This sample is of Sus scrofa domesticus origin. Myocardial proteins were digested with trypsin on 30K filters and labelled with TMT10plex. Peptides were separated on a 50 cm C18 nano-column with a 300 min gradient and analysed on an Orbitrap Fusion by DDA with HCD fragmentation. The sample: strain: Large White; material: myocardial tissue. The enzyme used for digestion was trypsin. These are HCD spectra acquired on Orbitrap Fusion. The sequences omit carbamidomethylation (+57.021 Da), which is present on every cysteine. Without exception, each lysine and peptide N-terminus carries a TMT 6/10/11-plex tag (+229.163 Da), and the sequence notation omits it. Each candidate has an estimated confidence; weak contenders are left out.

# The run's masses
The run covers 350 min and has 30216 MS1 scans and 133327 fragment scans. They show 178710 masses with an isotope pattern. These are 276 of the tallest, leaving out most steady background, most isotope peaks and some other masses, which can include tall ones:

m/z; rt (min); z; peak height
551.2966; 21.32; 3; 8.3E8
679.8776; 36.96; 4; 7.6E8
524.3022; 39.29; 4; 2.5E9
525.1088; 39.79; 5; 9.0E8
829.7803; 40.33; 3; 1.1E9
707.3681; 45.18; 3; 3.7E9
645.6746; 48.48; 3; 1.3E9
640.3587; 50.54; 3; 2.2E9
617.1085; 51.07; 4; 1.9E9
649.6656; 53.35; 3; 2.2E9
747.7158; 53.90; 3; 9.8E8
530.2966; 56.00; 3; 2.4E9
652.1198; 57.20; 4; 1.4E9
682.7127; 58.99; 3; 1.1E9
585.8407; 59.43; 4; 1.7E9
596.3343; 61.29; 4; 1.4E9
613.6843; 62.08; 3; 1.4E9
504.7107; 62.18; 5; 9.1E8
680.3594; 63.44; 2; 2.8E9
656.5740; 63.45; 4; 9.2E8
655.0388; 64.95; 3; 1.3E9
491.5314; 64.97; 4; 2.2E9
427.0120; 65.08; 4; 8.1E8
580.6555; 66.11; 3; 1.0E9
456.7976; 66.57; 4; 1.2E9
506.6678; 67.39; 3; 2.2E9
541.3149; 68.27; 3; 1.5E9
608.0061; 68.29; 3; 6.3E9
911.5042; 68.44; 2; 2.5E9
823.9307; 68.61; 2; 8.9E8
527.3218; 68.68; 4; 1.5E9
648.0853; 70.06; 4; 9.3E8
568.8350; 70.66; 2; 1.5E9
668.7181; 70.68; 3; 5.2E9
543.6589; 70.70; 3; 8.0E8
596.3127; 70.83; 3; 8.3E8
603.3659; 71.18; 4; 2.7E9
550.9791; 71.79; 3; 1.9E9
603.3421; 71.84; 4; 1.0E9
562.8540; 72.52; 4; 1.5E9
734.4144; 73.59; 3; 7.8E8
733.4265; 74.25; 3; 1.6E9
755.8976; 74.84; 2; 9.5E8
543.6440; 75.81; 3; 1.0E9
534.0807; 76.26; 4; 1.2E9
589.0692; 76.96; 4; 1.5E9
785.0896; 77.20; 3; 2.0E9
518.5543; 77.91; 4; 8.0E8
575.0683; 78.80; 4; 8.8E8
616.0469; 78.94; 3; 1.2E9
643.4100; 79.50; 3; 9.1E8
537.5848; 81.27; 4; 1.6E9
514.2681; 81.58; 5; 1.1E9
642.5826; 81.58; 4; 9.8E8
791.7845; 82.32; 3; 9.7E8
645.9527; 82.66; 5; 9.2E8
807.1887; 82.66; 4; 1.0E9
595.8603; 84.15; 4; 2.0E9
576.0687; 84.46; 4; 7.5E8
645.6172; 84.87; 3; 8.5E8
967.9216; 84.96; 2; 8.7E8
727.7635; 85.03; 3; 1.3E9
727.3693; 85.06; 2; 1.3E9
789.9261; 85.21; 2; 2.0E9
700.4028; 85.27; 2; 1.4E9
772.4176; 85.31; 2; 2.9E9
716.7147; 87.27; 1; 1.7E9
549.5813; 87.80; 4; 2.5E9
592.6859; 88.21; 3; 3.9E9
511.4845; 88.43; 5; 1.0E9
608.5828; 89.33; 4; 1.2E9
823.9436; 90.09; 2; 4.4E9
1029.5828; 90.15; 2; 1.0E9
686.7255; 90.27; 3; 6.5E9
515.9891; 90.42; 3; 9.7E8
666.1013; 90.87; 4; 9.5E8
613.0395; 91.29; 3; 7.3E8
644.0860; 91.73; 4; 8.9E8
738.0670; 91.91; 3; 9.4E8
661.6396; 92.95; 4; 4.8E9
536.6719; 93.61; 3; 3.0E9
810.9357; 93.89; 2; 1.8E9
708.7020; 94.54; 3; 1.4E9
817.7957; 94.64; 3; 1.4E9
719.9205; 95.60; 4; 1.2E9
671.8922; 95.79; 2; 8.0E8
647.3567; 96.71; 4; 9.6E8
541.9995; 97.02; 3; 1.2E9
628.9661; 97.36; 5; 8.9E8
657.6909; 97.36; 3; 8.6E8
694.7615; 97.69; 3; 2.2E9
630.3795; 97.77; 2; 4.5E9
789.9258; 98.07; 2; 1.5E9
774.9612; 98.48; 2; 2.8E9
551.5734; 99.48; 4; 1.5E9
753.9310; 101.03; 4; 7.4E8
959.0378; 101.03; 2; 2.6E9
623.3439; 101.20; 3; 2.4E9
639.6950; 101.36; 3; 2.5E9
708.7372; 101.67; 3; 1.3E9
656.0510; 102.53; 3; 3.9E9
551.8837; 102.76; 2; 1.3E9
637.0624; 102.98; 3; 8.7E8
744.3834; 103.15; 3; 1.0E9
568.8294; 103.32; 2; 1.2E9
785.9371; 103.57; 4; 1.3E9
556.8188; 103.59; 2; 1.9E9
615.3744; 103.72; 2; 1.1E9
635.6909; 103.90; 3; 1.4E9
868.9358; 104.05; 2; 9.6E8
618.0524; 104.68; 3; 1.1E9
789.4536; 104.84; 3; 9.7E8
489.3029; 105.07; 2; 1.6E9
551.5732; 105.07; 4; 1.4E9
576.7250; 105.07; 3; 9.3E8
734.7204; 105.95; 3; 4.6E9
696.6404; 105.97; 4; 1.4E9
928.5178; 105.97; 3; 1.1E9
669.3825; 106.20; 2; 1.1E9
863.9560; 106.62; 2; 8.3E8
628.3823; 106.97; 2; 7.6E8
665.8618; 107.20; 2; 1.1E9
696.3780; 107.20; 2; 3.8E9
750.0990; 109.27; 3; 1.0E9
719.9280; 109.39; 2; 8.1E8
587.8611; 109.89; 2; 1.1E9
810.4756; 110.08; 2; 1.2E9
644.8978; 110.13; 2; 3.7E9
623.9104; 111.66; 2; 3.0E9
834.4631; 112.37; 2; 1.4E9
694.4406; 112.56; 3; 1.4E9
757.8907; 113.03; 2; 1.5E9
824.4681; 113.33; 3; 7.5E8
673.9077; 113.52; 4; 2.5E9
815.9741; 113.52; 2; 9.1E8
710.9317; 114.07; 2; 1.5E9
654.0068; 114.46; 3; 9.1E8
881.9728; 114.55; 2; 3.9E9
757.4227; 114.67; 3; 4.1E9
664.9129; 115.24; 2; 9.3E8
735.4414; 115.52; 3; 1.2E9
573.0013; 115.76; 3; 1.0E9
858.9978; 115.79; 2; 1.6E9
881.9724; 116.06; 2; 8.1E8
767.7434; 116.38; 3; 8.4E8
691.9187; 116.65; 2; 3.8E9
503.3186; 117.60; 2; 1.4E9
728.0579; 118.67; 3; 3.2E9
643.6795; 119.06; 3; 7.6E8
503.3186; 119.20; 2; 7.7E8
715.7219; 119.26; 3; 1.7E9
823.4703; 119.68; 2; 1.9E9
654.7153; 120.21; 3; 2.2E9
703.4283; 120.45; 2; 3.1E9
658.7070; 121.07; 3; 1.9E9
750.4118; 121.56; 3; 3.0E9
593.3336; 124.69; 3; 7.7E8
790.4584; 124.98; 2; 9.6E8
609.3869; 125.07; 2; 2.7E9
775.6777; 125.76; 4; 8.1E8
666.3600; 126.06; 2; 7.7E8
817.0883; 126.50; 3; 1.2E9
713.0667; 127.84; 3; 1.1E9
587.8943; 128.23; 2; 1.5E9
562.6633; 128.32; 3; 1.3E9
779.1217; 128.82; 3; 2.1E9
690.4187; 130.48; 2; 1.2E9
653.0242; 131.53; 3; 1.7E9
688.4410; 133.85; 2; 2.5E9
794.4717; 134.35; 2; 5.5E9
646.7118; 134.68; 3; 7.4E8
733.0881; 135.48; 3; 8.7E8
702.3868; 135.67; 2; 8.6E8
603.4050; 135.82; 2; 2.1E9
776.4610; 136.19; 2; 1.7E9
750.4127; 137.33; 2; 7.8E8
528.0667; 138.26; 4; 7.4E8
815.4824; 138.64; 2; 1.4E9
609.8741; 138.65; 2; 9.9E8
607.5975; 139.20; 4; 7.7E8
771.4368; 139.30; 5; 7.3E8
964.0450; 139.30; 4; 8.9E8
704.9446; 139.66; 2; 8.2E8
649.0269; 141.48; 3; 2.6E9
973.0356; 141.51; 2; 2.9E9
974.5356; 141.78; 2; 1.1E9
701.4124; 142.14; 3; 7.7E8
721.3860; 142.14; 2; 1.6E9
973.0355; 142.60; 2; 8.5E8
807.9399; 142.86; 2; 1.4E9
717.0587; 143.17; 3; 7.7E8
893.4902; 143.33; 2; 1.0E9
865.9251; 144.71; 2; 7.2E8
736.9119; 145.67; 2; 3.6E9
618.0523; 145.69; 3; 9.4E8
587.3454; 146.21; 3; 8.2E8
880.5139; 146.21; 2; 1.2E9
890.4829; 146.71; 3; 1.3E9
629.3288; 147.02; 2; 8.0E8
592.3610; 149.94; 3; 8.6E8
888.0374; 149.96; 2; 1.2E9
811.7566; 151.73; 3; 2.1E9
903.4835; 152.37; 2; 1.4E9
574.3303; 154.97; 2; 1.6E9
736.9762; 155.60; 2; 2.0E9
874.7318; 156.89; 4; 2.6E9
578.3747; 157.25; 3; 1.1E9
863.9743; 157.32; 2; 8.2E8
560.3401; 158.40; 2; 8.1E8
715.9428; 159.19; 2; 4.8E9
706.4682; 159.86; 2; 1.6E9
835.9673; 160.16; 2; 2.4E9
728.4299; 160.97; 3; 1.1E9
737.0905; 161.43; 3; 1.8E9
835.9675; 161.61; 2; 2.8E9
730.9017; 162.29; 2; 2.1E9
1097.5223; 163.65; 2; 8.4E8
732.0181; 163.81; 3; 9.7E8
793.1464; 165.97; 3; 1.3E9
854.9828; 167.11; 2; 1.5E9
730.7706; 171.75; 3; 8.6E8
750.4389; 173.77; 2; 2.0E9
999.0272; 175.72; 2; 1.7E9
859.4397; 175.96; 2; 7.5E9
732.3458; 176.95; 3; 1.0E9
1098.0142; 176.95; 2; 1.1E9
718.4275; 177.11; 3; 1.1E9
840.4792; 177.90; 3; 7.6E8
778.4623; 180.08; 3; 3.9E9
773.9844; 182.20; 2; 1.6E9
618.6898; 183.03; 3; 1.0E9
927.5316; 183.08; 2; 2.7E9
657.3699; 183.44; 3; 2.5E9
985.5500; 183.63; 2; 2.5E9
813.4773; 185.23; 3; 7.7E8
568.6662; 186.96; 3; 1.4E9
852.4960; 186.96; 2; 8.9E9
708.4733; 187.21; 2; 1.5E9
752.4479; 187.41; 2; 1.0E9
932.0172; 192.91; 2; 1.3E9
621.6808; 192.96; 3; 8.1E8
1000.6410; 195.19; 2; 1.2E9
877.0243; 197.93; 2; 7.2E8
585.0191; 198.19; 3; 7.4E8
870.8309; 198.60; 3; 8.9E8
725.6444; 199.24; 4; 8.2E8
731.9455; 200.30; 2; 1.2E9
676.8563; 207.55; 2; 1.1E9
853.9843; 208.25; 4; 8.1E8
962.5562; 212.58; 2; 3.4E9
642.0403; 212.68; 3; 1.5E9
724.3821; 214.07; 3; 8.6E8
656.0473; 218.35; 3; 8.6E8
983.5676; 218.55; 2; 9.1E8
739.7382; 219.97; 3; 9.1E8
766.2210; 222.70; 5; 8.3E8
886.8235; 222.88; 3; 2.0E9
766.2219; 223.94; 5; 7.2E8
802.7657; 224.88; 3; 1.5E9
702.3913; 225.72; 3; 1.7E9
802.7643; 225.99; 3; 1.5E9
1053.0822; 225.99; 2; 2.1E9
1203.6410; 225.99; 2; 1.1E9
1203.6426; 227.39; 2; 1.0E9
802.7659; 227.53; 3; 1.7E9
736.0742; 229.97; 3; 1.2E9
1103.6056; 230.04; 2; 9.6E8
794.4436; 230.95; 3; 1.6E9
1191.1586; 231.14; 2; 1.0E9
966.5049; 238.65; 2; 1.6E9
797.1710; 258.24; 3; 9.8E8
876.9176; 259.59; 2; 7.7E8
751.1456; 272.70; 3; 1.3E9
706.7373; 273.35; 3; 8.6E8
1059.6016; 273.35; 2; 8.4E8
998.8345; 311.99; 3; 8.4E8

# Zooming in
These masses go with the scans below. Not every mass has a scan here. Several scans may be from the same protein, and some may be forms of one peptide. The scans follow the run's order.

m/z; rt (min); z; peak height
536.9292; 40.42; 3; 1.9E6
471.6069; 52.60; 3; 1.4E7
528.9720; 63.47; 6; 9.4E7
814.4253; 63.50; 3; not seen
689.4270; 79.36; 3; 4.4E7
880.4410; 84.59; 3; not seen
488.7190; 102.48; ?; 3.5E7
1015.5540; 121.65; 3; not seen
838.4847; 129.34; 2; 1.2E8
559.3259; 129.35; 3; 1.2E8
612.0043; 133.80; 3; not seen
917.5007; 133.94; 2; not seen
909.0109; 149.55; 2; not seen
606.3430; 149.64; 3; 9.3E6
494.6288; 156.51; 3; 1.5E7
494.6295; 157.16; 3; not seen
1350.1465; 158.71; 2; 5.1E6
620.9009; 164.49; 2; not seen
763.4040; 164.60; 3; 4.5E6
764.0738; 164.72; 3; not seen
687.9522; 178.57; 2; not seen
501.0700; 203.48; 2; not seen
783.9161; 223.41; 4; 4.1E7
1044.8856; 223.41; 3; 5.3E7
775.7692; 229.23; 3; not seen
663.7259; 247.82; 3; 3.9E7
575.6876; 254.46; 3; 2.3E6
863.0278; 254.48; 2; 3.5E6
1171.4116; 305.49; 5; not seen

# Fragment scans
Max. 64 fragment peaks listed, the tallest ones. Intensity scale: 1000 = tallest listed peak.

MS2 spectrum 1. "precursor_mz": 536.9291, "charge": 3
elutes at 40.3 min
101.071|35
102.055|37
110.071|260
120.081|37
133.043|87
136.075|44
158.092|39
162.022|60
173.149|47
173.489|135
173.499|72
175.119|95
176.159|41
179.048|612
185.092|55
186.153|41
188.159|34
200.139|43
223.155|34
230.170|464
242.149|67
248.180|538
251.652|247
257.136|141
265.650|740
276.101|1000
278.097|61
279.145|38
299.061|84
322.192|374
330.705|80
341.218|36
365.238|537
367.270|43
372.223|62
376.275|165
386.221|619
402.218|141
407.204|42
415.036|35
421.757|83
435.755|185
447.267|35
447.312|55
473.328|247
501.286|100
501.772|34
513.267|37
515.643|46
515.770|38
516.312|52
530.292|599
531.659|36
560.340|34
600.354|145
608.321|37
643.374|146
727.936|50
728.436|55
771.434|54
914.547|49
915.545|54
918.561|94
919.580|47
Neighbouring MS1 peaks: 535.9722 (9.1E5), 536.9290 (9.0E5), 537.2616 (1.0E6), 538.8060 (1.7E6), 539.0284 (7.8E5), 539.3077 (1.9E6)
ID: YHIQVCTTTPC, secure, 99%
Peak annotations: 276.101: y2, 265.650: b2(2+), 386.221: b4(2+), 179.048: y1, 530.292: b2, 365.238: a1, 230.170: tag ion, 322.192: b3(2+), 110.071: imm(H), 435.755: b5(2+), 643.374: b3, 133.043: imm(C(cam)), 242.149: int IQ, 771.434: b4, 136.075: imm(Y), 515.770: b6(2+), 341.218: int IQV, 101.071: imm(Q)

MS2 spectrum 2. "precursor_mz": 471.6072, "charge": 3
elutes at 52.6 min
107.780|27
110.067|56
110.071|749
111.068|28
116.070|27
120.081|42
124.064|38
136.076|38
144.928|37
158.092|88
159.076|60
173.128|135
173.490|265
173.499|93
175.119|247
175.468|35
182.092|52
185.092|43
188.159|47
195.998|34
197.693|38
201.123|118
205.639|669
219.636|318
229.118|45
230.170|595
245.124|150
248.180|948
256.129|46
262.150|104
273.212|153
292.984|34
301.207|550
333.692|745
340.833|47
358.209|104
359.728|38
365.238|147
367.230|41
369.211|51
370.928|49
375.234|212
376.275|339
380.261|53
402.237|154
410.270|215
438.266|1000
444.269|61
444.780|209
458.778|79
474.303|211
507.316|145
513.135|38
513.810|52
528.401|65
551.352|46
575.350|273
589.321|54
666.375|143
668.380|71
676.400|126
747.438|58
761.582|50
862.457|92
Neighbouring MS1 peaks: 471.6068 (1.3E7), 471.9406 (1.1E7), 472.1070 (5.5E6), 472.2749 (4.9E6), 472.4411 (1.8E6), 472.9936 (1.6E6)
ID: AHLDEEIK, favoured, 80%
Peak annotations: 438.266: b2, 110.071: imm(H), 333.692: b4(2+), 230.170: tag ion, 301.207: b1, 376.275: y1, 219.636: b2(2+), 410.270: a2, 273.212: a1, 666.375: b4, 201.123: int LD-CO, 747.438: y4, 551.352: b3, 229.118: int LD

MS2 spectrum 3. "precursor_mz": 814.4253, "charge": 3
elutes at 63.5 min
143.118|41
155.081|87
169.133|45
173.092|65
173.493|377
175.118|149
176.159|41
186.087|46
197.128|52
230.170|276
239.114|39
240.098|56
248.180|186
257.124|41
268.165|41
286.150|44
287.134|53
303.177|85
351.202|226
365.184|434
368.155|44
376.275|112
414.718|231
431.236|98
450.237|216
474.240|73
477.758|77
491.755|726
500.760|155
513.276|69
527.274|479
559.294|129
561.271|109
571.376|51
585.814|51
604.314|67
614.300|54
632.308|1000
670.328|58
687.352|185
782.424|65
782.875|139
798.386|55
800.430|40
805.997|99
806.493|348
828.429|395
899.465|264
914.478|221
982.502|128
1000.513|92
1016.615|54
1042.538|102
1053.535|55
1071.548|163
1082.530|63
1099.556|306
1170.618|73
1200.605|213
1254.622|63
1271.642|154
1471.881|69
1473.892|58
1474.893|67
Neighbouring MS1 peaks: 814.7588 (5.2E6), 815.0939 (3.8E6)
ID: EDSAPVATAVATGQVQQQQQR, secure, 99%
Peak annotations: 632.308: b4, 828.429: b6, 1099.556: y9, 230.170: tag ion, 899.465: b7, 914.478: y7, 1200.605: y10, 687.352: y5, 1071.548: b9, 1271.642: y11, 175.118: y1, 559.294: y4, 982.502: b8-H2O, 561.271: b3, 1042.538: y8, 431.236: y3, 1000.513: b8, 155.081: int AT-H2O, 303.177: y2, 1170.618: b10, 474.240: b2, 604.314: a4, 173.092: int AT, 1082.530: y9-NH3, 1254.622: y11-NH3, 670.328: y5-NH3, 1053.535: b9-H2O, 798.386: y6-NH3, 614.300: b4-H2O, 287.134: int TGQ, 197.128: int PV, 186.087: int GQ, 169.133: int PV-CO, 286.150: y2-NH3, 257.124: int QQ, 268.165: int APV, 800.430: a6

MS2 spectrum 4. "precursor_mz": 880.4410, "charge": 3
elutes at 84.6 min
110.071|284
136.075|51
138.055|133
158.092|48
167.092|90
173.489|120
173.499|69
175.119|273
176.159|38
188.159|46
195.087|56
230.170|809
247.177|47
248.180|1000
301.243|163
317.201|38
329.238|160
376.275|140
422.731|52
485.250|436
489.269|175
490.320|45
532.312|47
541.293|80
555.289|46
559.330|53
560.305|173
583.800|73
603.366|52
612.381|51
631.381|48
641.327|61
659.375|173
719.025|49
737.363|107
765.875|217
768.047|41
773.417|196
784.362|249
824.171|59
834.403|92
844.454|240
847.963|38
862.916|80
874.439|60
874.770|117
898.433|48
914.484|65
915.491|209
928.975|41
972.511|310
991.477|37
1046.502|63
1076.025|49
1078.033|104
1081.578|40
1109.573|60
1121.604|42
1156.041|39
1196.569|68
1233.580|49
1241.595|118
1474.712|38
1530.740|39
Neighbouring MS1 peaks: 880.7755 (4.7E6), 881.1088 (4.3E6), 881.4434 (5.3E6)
ID: SVATGSNEAAGGAGGGGARVFFQ[Deamidated]SPR selected as M+1, outside chance, 25%; SVATGSNEAAGGAGGGGARVFFQSPR selected as M+2, outside chance, 10%; PMGLHGTRQEEM[Oxidation]IDHRLTDR selected as M+2, outside chance, 5%
Peak annotations for the first candidate: 230.170: tag ion, 175.119: y1, 874.770: prec-NH3(3+) isotope, 874.439: prec-NH3(3+), 1076.025: b22(2+), 158.092: y1-NH3, 928.975: b20(2+), 1530.740: b17, 317.201: b1

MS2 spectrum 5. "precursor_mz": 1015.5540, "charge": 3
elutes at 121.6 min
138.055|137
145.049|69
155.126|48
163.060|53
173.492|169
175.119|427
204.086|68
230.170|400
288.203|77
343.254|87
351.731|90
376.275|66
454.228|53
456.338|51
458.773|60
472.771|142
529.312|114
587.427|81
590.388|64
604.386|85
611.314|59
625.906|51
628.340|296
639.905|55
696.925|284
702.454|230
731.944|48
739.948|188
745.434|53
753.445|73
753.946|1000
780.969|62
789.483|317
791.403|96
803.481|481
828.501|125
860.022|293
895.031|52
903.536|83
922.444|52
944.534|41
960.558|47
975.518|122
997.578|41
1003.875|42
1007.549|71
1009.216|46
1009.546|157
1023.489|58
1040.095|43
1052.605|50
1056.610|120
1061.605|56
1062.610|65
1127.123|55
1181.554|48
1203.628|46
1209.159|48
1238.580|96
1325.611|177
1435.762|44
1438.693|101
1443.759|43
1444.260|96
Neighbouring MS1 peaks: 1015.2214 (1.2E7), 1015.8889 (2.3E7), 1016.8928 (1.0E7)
ID: unknown

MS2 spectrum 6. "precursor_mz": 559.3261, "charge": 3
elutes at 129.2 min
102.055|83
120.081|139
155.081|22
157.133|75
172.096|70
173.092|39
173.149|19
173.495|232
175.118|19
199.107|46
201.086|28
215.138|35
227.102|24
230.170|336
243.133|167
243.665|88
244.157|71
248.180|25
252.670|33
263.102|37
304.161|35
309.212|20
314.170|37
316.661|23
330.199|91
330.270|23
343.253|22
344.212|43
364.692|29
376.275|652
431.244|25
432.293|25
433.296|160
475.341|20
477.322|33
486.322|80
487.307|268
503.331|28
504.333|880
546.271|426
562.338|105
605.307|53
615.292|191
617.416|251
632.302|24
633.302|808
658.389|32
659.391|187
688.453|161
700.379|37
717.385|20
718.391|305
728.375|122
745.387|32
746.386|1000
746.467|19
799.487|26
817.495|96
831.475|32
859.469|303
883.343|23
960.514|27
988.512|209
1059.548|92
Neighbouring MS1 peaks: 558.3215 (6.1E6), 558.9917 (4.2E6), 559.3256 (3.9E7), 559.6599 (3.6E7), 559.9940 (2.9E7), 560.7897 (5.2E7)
ID: NSDSILEAIQK, secure, 99%
Peak annotations: 746.386: b5, 504.333: y2, 633.302: b4, 376.275: y1, 546.271: b3, 230.170: tag ion, 718.391: a5, 859.469: b6, 487.307: y2-NH3, 617.416: y3, 988.512: b7, 615.292: b4-H2O, 243.133: int LE, 688.453: y4, 728.375: b5-H2O, 817.495: y5, 1059.548: b8, 102.055: imm(E), 486.322: y2-H2O, 244.157: y2-NH3(2+), 605.307: a4, 344.212: b1, 173.092: int EA-CO, 314.170: int LEA, 215.138: int LE-CO, 252.670: y2(2+), 831.475: a6, 201.086: int EA, 960.514: a7, 799.487: y5-H2O, 431.244: b2, 309.212: y3(2+)

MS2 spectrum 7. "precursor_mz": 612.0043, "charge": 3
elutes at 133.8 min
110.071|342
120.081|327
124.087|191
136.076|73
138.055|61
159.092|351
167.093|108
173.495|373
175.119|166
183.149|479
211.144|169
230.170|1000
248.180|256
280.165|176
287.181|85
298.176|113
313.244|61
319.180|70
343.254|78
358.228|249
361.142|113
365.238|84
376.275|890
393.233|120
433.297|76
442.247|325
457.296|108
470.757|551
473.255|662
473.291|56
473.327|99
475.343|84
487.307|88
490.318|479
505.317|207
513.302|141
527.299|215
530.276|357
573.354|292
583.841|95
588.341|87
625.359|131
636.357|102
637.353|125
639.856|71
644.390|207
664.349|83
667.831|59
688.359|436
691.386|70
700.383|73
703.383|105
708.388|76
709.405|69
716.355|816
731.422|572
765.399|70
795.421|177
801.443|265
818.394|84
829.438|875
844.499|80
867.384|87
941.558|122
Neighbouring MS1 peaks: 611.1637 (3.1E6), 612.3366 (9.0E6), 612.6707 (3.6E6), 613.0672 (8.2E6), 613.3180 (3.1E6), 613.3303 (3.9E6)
ID: QN[Deamidated]GWLPISAM[Oxidation]NK, secure, 99%
Peak annotations: 230.170: tag ion, 376.275: y1, 829.438: b5, 716.355: b4, 473.255: b2, 731.422: y5-CH4SO, 490.318: y2, 688.359: a4, 530.276: b3, 159.092: imm(W), 573.354: y3-CH4SO, 801.443: a5, 358.228: b1, 644.390: y4-CH4SO, 795.421: y5, 280.165: int PIS-H2O, 637.353: y3, 941.558: y7-CH4SO, 298.176: int PIS, 287.181: y3-CH4SO(2+), 708.388: y4, 319.180: y3(2+), 473.291: y2-NH3

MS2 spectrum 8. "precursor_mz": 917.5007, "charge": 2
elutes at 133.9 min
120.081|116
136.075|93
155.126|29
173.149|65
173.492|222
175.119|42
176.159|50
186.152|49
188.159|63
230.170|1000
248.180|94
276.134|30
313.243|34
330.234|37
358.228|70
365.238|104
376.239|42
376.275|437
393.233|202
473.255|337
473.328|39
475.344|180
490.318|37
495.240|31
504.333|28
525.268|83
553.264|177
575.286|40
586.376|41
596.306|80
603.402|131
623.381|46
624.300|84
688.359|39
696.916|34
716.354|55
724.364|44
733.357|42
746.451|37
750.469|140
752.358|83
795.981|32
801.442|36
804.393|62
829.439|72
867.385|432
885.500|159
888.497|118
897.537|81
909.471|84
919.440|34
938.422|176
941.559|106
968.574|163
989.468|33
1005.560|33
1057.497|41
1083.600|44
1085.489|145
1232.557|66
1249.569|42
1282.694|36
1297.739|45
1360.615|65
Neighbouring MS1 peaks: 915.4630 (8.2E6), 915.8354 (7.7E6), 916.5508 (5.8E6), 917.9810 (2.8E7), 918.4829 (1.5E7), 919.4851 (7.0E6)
The same neutral mass as scan 7, in a different charge state and at about the same time. Recurring here: that scan's b1, b2, b4, b5, y1 and y2.
ID: QN[Deamidated]GWLPISAM[Oxidation]NK, probable, 90%; QN[Deamidated]GWLP[Oxidation]ISAMNK, outside chance, 5%
Too few site-determining ions to place the modification firmly.
Peak annotations for the first candidate: 230.170: tag ion, 376.275: y1, 473.255: b2, 885.500: prec-CH4SO(2+), 941.559: y7-CH4SO, 909.471: b6-NH3, 829.439: b5, 358.228: b1, 716.354: b4, 1297.739: y10-CH4SO, 688.359: a4, 490.318: y2, 330.234: a1, 801.442: a5, 1005.560: y7

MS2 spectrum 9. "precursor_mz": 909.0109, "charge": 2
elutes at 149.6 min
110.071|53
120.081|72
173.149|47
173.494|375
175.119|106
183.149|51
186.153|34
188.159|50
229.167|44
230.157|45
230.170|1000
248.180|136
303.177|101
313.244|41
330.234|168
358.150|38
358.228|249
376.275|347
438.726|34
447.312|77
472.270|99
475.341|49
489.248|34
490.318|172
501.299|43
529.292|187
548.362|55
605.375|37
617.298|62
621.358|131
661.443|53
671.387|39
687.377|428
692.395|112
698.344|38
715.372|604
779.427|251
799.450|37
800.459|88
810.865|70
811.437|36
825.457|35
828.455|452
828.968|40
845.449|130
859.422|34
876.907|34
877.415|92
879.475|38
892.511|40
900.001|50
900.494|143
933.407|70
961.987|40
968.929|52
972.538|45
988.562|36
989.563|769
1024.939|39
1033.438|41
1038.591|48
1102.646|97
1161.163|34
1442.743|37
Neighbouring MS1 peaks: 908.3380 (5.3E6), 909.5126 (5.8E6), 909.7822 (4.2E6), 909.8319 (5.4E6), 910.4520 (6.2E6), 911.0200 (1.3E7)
Relative to scan 8, the neutral mass is about 16.98 Da lighter. Shared peaks include scan 8's b1, y1 and y2.
ID: QNGWLPISAMNK, secure, 99%
Peak annotations: 230.170: tag ion, 989.563: y7, 715.372: b4, 828.455: b5, 687.377: a4, 376.275: y1, 779.427: y5, 358.228: b1, 529.292: b3, 490.318: y2, 330.234: a1, 900.494: prec-NH3(2+), 621.358: y3, 692.395: y4, 472.270: b2, 1102.646: y8, 800.459: a5, 900.001: prec-H2O(2+), 1038.591: b7, 972.538: y7-NH3, 501.299: a3, 892.511: y6, 358.150: int NGW, 698.344: b4-NH3

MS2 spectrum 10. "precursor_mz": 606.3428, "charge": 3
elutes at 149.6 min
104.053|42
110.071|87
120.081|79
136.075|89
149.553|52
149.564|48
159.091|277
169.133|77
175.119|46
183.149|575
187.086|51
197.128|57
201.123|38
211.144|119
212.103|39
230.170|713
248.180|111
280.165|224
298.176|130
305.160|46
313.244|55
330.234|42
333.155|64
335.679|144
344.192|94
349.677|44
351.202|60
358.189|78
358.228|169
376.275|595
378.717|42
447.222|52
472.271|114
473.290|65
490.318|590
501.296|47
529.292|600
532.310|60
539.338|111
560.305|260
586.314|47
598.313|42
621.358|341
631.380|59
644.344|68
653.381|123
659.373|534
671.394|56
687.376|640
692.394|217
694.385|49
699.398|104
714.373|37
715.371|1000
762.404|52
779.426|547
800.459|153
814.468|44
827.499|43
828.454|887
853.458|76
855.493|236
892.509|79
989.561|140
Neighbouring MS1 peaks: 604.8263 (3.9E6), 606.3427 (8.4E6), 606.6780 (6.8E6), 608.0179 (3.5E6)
Same neutral mass as scan 9, at another charge and at about the same time. Recurring here: that scan's b5, y1, y2, y3, y4, y5, y6 and y7.
ID: QNGWLPISAMNK, secure, 99%
Peak annotations: 715.371: b4, 828.454: b5, 230.170: tag ion, 687.376: a4, 529.292: b3, 376.275: y1, 490.318: y2, 183.149: int LP-CO, 779.426: y5, 621.358: y3, 159.091: imm(W), 280.165: int PIS-H2O, 692.394: y4, 358.228: b1, 800.459: a5, 989.561: y7, 298.176: int PIS, 211.144: int LP, 472.271: b2, 892.509: y6, 473.290: y2-NH3, 762.404: y5-NH3, 501.296: a3, 330.234: a1, 104.053: imm(M), 201.123: int IS

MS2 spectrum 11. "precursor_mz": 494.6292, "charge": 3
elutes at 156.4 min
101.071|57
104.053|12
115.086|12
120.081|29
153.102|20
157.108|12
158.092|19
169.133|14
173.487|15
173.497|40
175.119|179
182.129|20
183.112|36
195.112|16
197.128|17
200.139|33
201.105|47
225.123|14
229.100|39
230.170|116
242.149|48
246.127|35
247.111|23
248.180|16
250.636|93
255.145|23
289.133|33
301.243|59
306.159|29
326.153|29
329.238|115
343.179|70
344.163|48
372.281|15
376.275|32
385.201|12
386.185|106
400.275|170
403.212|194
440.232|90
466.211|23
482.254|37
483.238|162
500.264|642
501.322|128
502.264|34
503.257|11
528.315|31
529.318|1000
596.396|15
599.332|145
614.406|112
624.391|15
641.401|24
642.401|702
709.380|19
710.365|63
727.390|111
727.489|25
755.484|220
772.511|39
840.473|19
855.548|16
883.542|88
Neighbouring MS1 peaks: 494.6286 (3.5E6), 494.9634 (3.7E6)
ID: VAEILQVPPMR, secure, 99%
Peak annotations: 529.318: b3, 642.401: b4, 500.264: y4, 755.484: b5, 403.212: y3, 175.119: y1, 400.275: b2, 483.238: y4-NH3, 599.332: y5, 501.322: a3, 230.170: tag ion, 329.238: b1, 614.406: a4, 727.390: y6, 386.185: y3-NH3, 250.636: y4(2+), 883.542: b6, 710.365: y6-NH3, 301.243: a1, 101.071: imm(Q), 242.149: int LQ, 201.105: int PM-CO, 229.100: int PM, 482.254: y4-H2O, 289.133: y2-NH3, 306.159: y2, 326.153: int PPM, 727.489: a5, 840.473: y7, 158.092: y1-NH3, 197.128: int VP, 195.112: int PP, 855.548: a6, 372.281: a2, 624.391: b4-H2O, 169.133: int VP-CO, 157.108: y1-H2O, 385.201: y3-H2O, 104.053: imm(M)

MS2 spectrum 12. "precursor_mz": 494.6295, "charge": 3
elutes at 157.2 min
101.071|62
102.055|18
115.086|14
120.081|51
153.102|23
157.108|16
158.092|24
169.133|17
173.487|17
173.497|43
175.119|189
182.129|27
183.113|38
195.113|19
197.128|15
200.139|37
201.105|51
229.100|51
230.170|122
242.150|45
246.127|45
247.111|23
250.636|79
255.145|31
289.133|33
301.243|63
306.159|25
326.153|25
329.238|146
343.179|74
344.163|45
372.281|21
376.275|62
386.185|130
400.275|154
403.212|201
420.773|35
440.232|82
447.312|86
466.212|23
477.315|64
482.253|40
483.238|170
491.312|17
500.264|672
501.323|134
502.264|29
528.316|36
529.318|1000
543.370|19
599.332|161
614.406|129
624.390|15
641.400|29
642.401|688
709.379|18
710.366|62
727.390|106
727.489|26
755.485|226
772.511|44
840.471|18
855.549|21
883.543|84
The same precursor as scan 11. Shared peaks include that scan's y1, y2, y3, y4, y4(2+), y5, y6 and y7.
ID: VAEILQVPPMR, secure, 99%
Peak annotations: 529.318: b3, 642.401: b4, 500.264: y4, 755.485: b5, 403.212: y3, 175.119: y1, 483.238: y4-NH3, 599.332: y5, 400.275: b2, 329.238: b1, 501.323: a3, 386.185: y3-NH3, 614.406: a4, 230.170: tag ion, 727.390: y6, 883.543: b6, 250.636: y4(2+), 301.243: a1, 710.366: y6-NH3, 101.071: imm(Q), 229.100: int PM, 201.105: int PM-CO, 242.150: int LQ, 482.253: y4-H2O, 289.133: y2-NH3, 727.489: a5, 306.159: y2, 326.153: int PPM, 158.092: y1-NH3, 855.549: a6, 372.281: a2, 195.113: int PP, 840.471: y7, 102.055: imm(E), 169.133: int VP-CO, 157.108: y1-H2O, 624.390: b4-H2O, 197.128: int VP

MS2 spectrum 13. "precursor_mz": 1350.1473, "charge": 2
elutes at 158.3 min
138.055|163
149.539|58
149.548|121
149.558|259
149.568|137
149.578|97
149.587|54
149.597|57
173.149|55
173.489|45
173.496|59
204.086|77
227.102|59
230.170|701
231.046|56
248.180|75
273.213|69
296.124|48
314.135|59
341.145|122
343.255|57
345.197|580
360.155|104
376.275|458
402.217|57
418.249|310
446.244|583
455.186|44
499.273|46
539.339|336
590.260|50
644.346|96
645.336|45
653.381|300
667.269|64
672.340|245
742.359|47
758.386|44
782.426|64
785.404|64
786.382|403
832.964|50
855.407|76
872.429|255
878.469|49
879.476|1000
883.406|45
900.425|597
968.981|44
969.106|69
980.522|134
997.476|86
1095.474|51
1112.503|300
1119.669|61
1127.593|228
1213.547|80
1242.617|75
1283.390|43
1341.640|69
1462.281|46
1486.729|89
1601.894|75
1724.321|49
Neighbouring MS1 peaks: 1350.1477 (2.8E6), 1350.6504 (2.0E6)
ID: DTPENNPDTPFDFTPENYK, secure, 99%
Peak annotations: 879.476: y5, 230.170: tag ion, 900.425: b6, 446.244: b2, 345.197: b1, 376.275: y1, 786.382: b5, 539.339: y2, 418.249: a2, 653.381: y3, 1112.503: b8, 872.429: a6, 672.340: b4, 1127.593: y7, 980.522: y6, 341.145: int PEN, 360.155: int PFD, 644.346: a4, 1486.729: y10, 997.476: b7, 1213.547: b9, 1242.617: y8, 1341.640: prec-NH3(2+), 667.269: int PENNPD, 782.426: y4, 227.102: int PE, 314.135: int PDT, 1095.474: b8-NH3, 296.124: int PDT-H2O, 883.406: b6-NH3, 758.386: a5, 455.186: int PENN

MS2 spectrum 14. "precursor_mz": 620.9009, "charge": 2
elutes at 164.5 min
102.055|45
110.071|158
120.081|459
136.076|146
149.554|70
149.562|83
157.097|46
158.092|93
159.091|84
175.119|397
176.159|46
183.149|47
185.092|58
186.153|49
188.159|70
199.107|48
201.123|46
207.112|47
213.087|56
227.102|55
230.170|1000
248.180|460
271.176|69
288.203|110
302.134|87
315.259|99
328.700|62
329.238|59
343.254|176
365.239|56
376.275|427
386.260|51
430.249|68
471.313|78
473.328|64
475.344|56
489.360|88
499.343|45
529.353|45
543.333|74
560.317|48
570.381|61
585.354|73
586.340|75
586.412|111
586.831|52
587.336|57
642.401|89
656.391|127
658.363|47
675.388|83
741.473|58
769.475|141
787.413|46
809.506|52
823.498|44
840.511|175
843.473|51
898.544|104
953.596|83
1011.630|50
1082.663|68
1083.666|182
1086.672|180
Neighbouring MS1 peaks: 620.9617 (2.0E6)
ID: LQNALALLR, secure, 99%
Peak annotations: 230.170: tag ion, 175.119: y1, 343.254: b1, 840.511: b6, 769.475: b5, 656.391: b4, 288.203: y2, 898.544: y8, 315.259: a1, 158.092: y1-NH3, 953.596: b7, 471.313: b2, 585.354: b3, 271.176: y2-NH3

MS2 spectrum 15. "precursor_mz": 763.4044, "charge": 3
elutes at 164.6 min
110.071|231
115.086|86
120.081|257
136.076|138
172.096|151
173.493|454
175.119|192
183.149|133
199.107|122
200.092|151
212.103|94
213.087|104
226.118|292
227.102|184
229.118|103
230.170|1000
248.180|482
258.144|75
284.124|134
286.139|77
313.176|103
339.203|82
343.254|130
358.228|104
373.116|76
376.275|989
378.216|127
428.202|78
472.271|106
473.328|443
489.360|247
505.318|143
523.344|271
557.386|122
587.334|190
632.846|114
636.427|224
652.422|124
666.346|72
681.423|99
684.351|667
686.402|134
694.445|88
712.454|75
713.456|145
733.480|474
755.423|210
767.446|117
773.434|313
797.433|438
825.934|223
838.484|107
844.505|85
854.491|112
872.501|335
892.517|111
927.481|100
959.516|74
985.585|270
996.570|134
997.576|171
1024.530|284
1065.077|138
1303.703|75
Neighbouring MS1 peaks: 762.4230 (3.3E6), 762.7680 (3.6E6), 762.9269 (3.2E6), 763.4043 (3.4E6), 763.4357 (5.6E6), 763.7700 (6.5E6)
ID: QNPDIPQLEPCDYLK, secure, 99%
Peak annotations: 230.170: tag ion, 376.275: y1, 684.351: b4, 797.433: b5, 1024.530: y6, 489.360: y2, 136.076: imm(Y), 652.422: y3, 767.446: y4, 472.271: b2, 358.228: b1, 927.481: y5, 339.203: int IPQ, 373.116: int PCD, 666.346: b4-H2O
Looks chimeric with: QTQVSVLPEGGETPLFK (3+), giving 523.344: y2, 587.334: b3, 636.427: y3, 686.402: b4, 733.480: y4, 773.434: b5, 872.501: b6, 985.585: b7, 1303.703: y10

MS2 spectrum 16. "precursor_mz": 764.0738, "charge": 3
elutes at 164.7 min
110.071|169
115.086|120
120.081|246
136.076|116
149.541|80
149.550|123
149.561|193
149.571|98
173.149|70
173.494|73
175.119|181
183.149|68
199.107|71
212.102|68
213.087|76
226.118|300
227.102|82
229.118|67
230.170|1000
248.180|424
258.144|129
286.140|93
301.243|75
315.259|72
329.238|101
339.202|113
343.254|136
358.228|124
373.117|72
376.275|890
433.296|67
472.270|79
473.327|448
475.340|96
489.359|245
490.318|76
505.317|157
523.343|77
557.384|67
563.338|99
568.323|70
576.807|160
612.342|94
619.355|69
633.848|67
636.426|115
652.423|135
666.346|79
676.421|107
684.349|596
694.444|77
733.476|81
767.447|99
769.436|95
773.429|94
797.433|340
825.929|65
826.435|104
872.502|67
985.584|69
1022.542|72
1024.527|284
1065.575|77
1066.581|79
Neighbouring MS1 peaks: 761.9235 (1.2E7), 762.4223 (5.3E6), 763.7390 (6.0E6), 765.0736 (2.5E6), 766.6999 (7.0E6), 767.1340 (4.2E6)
ID: QNPDIPQLEPCDYLK selected as M+2, secure, 99%
Peak annotations: 230.170: tag ion, 376.275: y1, 684.349: b4, 797.433: b5, 1024.527: y6, 489.359: y2, 652.423: y3, 358.228: b1, 136.076: imm(Y), 339.202: int IPQ, 767.447: y4, 769.436: a5, 472.270: b2, 373.117: int PCD, 1022.542: b7

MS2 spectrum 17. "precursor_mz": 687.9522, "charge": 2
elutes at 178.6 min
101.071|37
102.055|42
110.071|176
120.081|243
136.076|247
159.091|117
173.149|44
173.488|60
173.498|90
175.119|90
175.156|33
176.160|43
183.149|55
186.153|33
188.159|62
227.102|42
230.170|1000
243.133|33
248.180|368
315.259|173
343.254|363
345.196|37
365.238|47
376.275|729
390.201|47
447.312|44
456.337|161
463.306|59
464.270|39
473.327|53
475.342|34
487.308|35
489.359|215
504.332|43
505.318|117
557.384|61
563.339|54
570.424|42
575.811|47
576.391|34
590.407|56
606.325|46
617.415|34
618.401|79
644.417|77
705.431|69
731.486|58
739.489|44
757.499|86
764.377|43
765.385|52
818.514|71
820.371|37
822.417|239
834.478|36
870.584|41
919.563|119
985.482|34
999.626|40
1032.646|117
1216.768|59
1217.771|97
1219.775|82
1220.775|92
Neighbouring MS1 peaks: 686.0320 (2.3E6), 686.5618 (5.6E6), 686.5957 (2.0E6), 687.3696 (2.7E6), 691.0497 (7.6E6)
ID: IITSLLEK, secure, 98%
Peak annotations: 230.170: tag ion, 376.275: y1, 343.254: b1, 315.259: a1, 456.337: b2, 919.563: y6, 1032.646: y7, 505.318: y2, 757.499: b5, 618.401: y3, 644.417: b4, 818.514: y5, 557.384: b3, 731.486: y4, 739.489: b5-H2O, 102.055: imm(E), 870.584: b6, 999.626: b7, 487.308: y2-H2O

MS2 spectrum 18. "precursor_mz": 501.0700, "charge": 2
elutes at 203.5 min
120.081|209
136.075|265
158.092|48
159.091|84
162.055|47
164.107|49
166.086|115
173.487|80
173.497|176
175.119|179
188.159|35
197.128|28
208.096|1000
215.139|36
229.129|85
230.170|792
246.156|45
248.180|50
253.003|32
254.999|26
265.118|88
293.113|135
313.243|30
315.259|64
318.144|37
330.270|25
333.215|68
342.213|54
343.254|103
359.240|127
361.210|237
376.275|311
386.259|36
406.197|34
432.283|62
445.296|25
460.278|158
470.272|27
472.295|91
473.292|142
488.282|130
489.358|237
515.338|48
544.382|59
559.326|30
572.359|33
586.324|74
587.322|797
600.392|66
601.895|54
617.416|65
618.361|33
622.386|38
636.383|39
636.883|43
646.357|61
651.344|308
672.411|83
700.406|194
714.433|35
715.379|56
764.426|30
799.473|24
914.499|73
ID: none found

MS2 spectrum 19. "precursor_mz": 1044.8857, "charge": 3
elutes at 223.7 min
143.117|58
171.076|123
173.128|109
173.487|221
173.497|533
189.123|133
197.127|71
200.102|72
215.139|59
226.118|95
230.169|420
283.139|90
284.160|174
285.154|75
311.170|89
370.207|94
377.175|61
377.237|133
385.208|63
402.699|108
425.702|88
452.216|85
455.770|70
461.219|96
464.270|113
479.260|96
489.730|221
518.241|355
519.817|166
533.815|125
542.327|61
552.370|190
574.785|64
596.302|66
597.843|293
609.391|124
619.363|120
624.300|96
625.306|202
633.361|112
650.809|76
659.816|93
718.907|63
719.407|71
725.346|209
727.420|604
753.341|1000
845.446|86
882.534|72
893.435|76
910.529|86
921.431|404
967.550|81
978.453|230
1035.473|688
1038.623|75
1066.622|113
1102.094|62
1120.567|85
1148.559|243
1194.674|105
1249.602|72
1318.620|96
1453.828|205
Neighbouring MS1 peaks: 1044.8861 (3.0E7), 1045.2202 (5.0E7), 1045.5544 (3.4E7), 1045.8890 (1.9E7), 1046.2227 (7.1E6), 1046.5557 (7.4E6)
ID: FSCEPAGGLTSLTEPPKGPGFGVQAGL, probable, 90%
Peak annotations: 753.341: b4, 1035.473: b8, 727.420: y13(2+), 230.169: tag ion, 921.431: b6, 1148.559: b9, 978.453: b7, 725.346: a4, 1453.828: y13, 552.370: int PPK, 377.237: b1, 189.123: y2, 609.391: int PPKG, 464.270: b2, 1318.620: b11-H2O, 624.300: b3, 226.118: int PAG, 370.207: y4-H2O, 283.139: int PAGG, 845.446: y9, 1120.567: a9, 893.435: a6, 285.154: int GVQ, 1249.602: b10, 200.102: int QA, 719.407: y13-NH3(2+) isotope, 197.127: int LT-H2O, 596.302: a3, 718.907: y13-NH3(2+), 215.139: int LT

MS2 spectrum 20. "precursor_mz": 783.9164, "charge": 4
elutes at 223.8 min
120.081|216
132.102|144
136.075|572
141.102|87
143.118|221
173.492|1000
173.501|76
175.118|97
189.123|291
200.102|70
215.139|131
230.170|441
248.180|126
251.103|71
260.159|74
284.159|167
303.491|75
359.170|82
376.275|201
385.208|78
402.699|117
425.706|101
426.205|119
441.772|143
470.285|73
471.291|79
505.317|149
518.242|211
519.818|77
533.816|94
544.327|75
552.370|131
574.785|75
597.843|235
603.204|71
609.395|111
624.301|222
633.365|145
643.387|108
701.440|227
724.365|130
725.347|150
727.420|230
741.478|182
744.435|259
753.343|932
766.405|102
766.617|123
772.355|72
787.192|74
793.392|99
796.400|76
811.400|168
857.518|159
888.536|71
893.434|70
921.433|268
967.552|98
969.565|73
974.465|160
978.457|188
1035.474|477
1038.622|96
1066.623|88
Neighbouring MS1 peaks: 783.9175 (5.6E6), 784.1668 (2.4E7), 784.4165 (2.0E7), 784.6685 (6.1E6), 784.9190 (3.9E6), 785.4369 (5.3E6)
The same neutral mass as scan 19, at another charge and at about the same time. Shared peaks include scan 19's b3, b4, b6, b7, b8, y2 and y13(2+).
ID: FSCEPAGGLTSLTEPPKGPGFGVQAGL, probable, 90%
Peak annotations: 753.343: b4, 1035.474: b8, 230.170: tag ion, 189.123: y2, 921.433: b6, 727.420: y13(2+), 624.301: b3, 120.081: imm(F), 978.457: b7, 725.347: a4, 132.102: y1, 552.370: int PPK, 609.395: int PPKG, 359.170: int GPGF, 260.159: y3, 893.434: a6

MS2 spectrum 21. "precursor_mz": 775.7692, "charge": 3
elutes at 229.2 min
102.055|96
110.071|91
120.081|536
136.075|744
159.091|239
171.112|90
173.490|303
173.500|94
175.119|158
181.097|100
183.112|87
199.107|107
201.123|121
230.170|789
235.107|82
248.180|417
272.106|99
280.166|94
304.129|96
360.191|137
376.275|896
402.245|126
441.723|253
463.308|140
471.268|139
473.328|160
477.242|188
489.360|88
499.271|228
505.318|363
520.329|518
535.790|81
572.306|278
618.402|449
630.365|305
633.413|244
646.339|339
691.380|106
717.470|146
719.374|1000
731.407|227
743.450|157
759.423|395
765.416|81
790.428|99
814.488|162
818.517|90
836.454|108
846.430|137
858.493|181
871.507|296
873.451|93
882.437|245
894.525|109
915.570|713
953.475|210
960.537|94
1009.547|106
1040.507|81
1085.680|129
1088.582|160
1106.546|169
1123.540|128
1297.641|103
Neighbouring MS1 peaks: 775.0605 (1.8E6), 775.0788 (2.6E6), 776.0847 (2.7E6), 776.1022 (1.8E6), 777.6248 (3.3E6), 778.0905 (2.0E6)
ID: GGPMFYASTVGLPTVLEK, secure, 99%
Peak annotations: 719.374: b5, 376.275: y1, 230.170: tag ion, 136.075: imm(Y), 915.570: y6, 120.081: imm(F), 618.402: y3, 505.318: y2, 572.306: b4, 882.437: b6, 953.475: b7, 717.470: y4, 1085.680: y8, 1123.540: b9-H2O, 201.123: int TV, 199.107: int PT, 691.380: a5, 1297.641: b11, 181.097: int PT-H2O, 102.055: imm(E), 818.517: y5, 171.112: int GL, 183.112: int TV-H2O, 235.107: int YA, 1040.507: b8
Looks chimeric with: ALSEIAGMTLPYDTLDQVR (3+), giving 175.119: y1, 402.245: y3, 630.365: b4, 731.407: y6, 743.450: b5, 814.488: b6, 846.430: y7, 871.507: b7, 1106.546: y9

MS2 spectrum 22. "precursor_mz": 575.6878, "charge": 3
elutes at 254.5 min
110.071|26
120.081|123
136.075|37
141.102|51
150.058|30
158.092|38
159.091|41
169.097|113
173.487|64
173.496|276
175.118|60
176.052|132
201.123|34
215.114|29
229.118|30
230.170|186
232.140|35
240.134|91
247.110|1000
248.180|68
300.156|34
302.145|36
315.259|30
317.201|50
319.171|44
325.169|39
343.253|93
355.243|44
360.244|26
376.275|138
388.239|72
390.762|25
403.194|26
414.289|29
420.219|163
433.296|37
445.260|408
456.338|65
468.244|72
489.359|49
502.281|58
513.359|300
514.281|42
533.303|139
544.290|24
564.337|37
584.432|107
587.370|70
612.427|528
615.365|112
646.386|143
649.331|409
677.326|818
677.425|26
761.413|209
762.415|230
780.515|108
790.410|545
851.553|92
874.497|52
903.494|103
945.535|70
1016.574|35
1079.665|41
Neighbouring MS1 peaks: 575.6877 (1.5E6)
ID: LIGVPAALDLITSGR, secure, 99%
Peak annotations: 612.427: b4, 513.359: b3, 761.413: y7, 230.170: tag ion, 420.219: y4, 646.386: y6, 533.303: y5, 780.515: b6, 584.432: a4, 343.253: b1, 851.553: b7, 240.134: int PAA, 468.244: int PAALD, 945.535: y9, 456.338: b2, 175.118: y1, 874.497: y8, 319.171: y3, 1079.665: b9, 158.092: y1-NH3, 302.145: y3-NH3, 232.140: y2, 1016.574: y10, 300.156: int ALD, 315.259: a1, 215.114: y2-NH3, 403.194: y4-NH3

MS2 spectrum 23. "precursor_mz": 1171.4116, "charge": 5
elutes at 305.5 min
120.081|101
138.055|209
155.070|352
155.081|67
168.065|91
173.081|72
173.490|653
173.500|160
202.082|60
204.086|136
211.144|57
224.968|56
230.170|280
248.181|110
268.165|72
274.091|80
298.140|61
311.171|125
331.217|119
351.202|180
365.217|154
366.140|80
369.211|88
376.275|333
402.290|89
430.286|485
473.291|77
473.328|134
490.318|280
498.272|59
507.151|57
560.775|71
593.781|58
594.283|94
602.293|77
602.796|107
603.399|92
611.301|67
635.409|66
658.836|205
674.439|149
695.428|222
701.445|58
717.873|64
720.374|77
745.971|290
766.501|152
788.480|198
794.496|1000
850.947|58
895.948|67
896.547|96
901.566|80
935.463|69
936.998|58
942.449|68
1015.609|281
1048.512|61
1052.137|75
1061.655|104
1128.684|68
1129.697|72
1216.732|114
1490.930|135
ID: no confident match
Several fragments fit a peptide of similar m/z: TVPPAVPGITFLSGGQSEEEASINLNAINK (3+), giving 376.275: y1, 430.286: b2, 490.318: y2, 603.399: y3, 674.439: y4, 695.428: b5, 788.480: y5, 794.496: b6, 901.566: y6, 1015.609: y7, 1061.655: b9

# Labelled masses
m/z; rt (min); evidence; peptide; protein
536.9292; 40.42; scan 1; YHIQVCTTTPC; NDUFV2
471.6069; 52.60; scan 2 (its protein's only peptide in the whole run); AHLDEEIK (uncertain); Polypeptide N-acetylgalactosaminyltransferase (A0A8D0YJN6), if the peptide is right (rests on one peptide)
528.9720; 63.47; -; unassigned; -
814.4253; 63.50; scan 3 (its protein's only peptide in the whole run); EDSAPVATAVATGQVQQQQQR; PPP1R14C (rests on one peptide)
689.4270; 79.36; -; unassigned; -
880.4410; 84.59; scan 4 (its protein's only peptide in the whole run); SVATGSNEAAGGAGGGGARVFFQ[Deamidated]SPR selected as M+1 (only a guess); PPP1R14C, if the peptide is right (rests on one peptide)
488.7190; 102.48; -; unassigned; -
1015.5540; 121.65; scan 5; unassigned; -
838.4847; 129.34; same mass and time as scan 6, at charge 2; NSDSILEAIQK; NDUFV2
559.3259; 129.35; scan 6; NSDSILEAIQK; NDUFV2
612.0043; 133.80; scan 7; QN[Deamidated]GWLPISAM[Oxidation]NK; NDUFV2
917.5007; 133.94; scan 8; QN[Deamidated]GWLPISAM[Oxidation]NK (site uncertain); NDUFV2
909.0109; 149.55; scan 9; QNGWLPISAMNK; NDUFV2
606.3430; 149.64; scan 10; QNGWLPISAMNK; NDUFV2
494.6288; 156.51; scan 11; VAEILQVPPMR; NDUFV2
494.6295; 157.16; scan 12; VAEILQVPPMR; NDUFV2
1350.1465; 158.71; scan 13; DTPENNPDTPFDFTPENYK; NDUFV2
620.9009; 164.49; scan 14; LQNALALLR; EHHADH
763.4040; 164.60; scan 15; QNPDIPQLEPCDYLK; EHHADH
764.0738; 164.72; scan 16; QNPDIPQLEPCDYLK selected as M+2; EHHADH
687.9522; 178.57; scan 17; IITSLLEK; EHHADH
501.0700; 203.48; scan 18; unassigned; -
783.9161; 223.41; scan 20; FSCEPAGGLTSLTEPPKGPGFGVQAGL; NDUFV2
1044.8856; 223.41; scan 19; FSCEPAGGLTSLTEPPKGPGFGVQAGL; NDUFV2
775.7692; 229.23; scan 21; GGPMFYASTVGLPTVLEK; EHHADH
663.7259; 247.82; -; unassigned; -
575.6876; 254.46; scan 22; LIGVPAALDLITSGR; EHHADH
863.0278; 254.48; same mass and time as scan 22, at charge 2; LIGVPAALDLITSGR; EHHADH
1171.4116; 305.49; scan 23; unassigned; -

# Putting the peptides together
- Scans 1, 6, 7, 8, 9, 10, 11, 12, 13, 19 and 20: 6 peptides of NADH dehydrogenase [ubiquinone] flavoprotein 2, mitochondrial (NDUFV2, A0A287BG40). These scans cover residues 43-61, 89-111, 130-140, 144-154 and 223-249 of its 249 residues.
- Scans 14, 15, 16, 17, 21 and 22: 5 peptides of Peroxisomal bifunctional enzyme (EHHADH, A0A4X1UJ95). These scans cover residues 7-15, 142-156, 339-346, 661-678 and 685-699 of its 723 residues.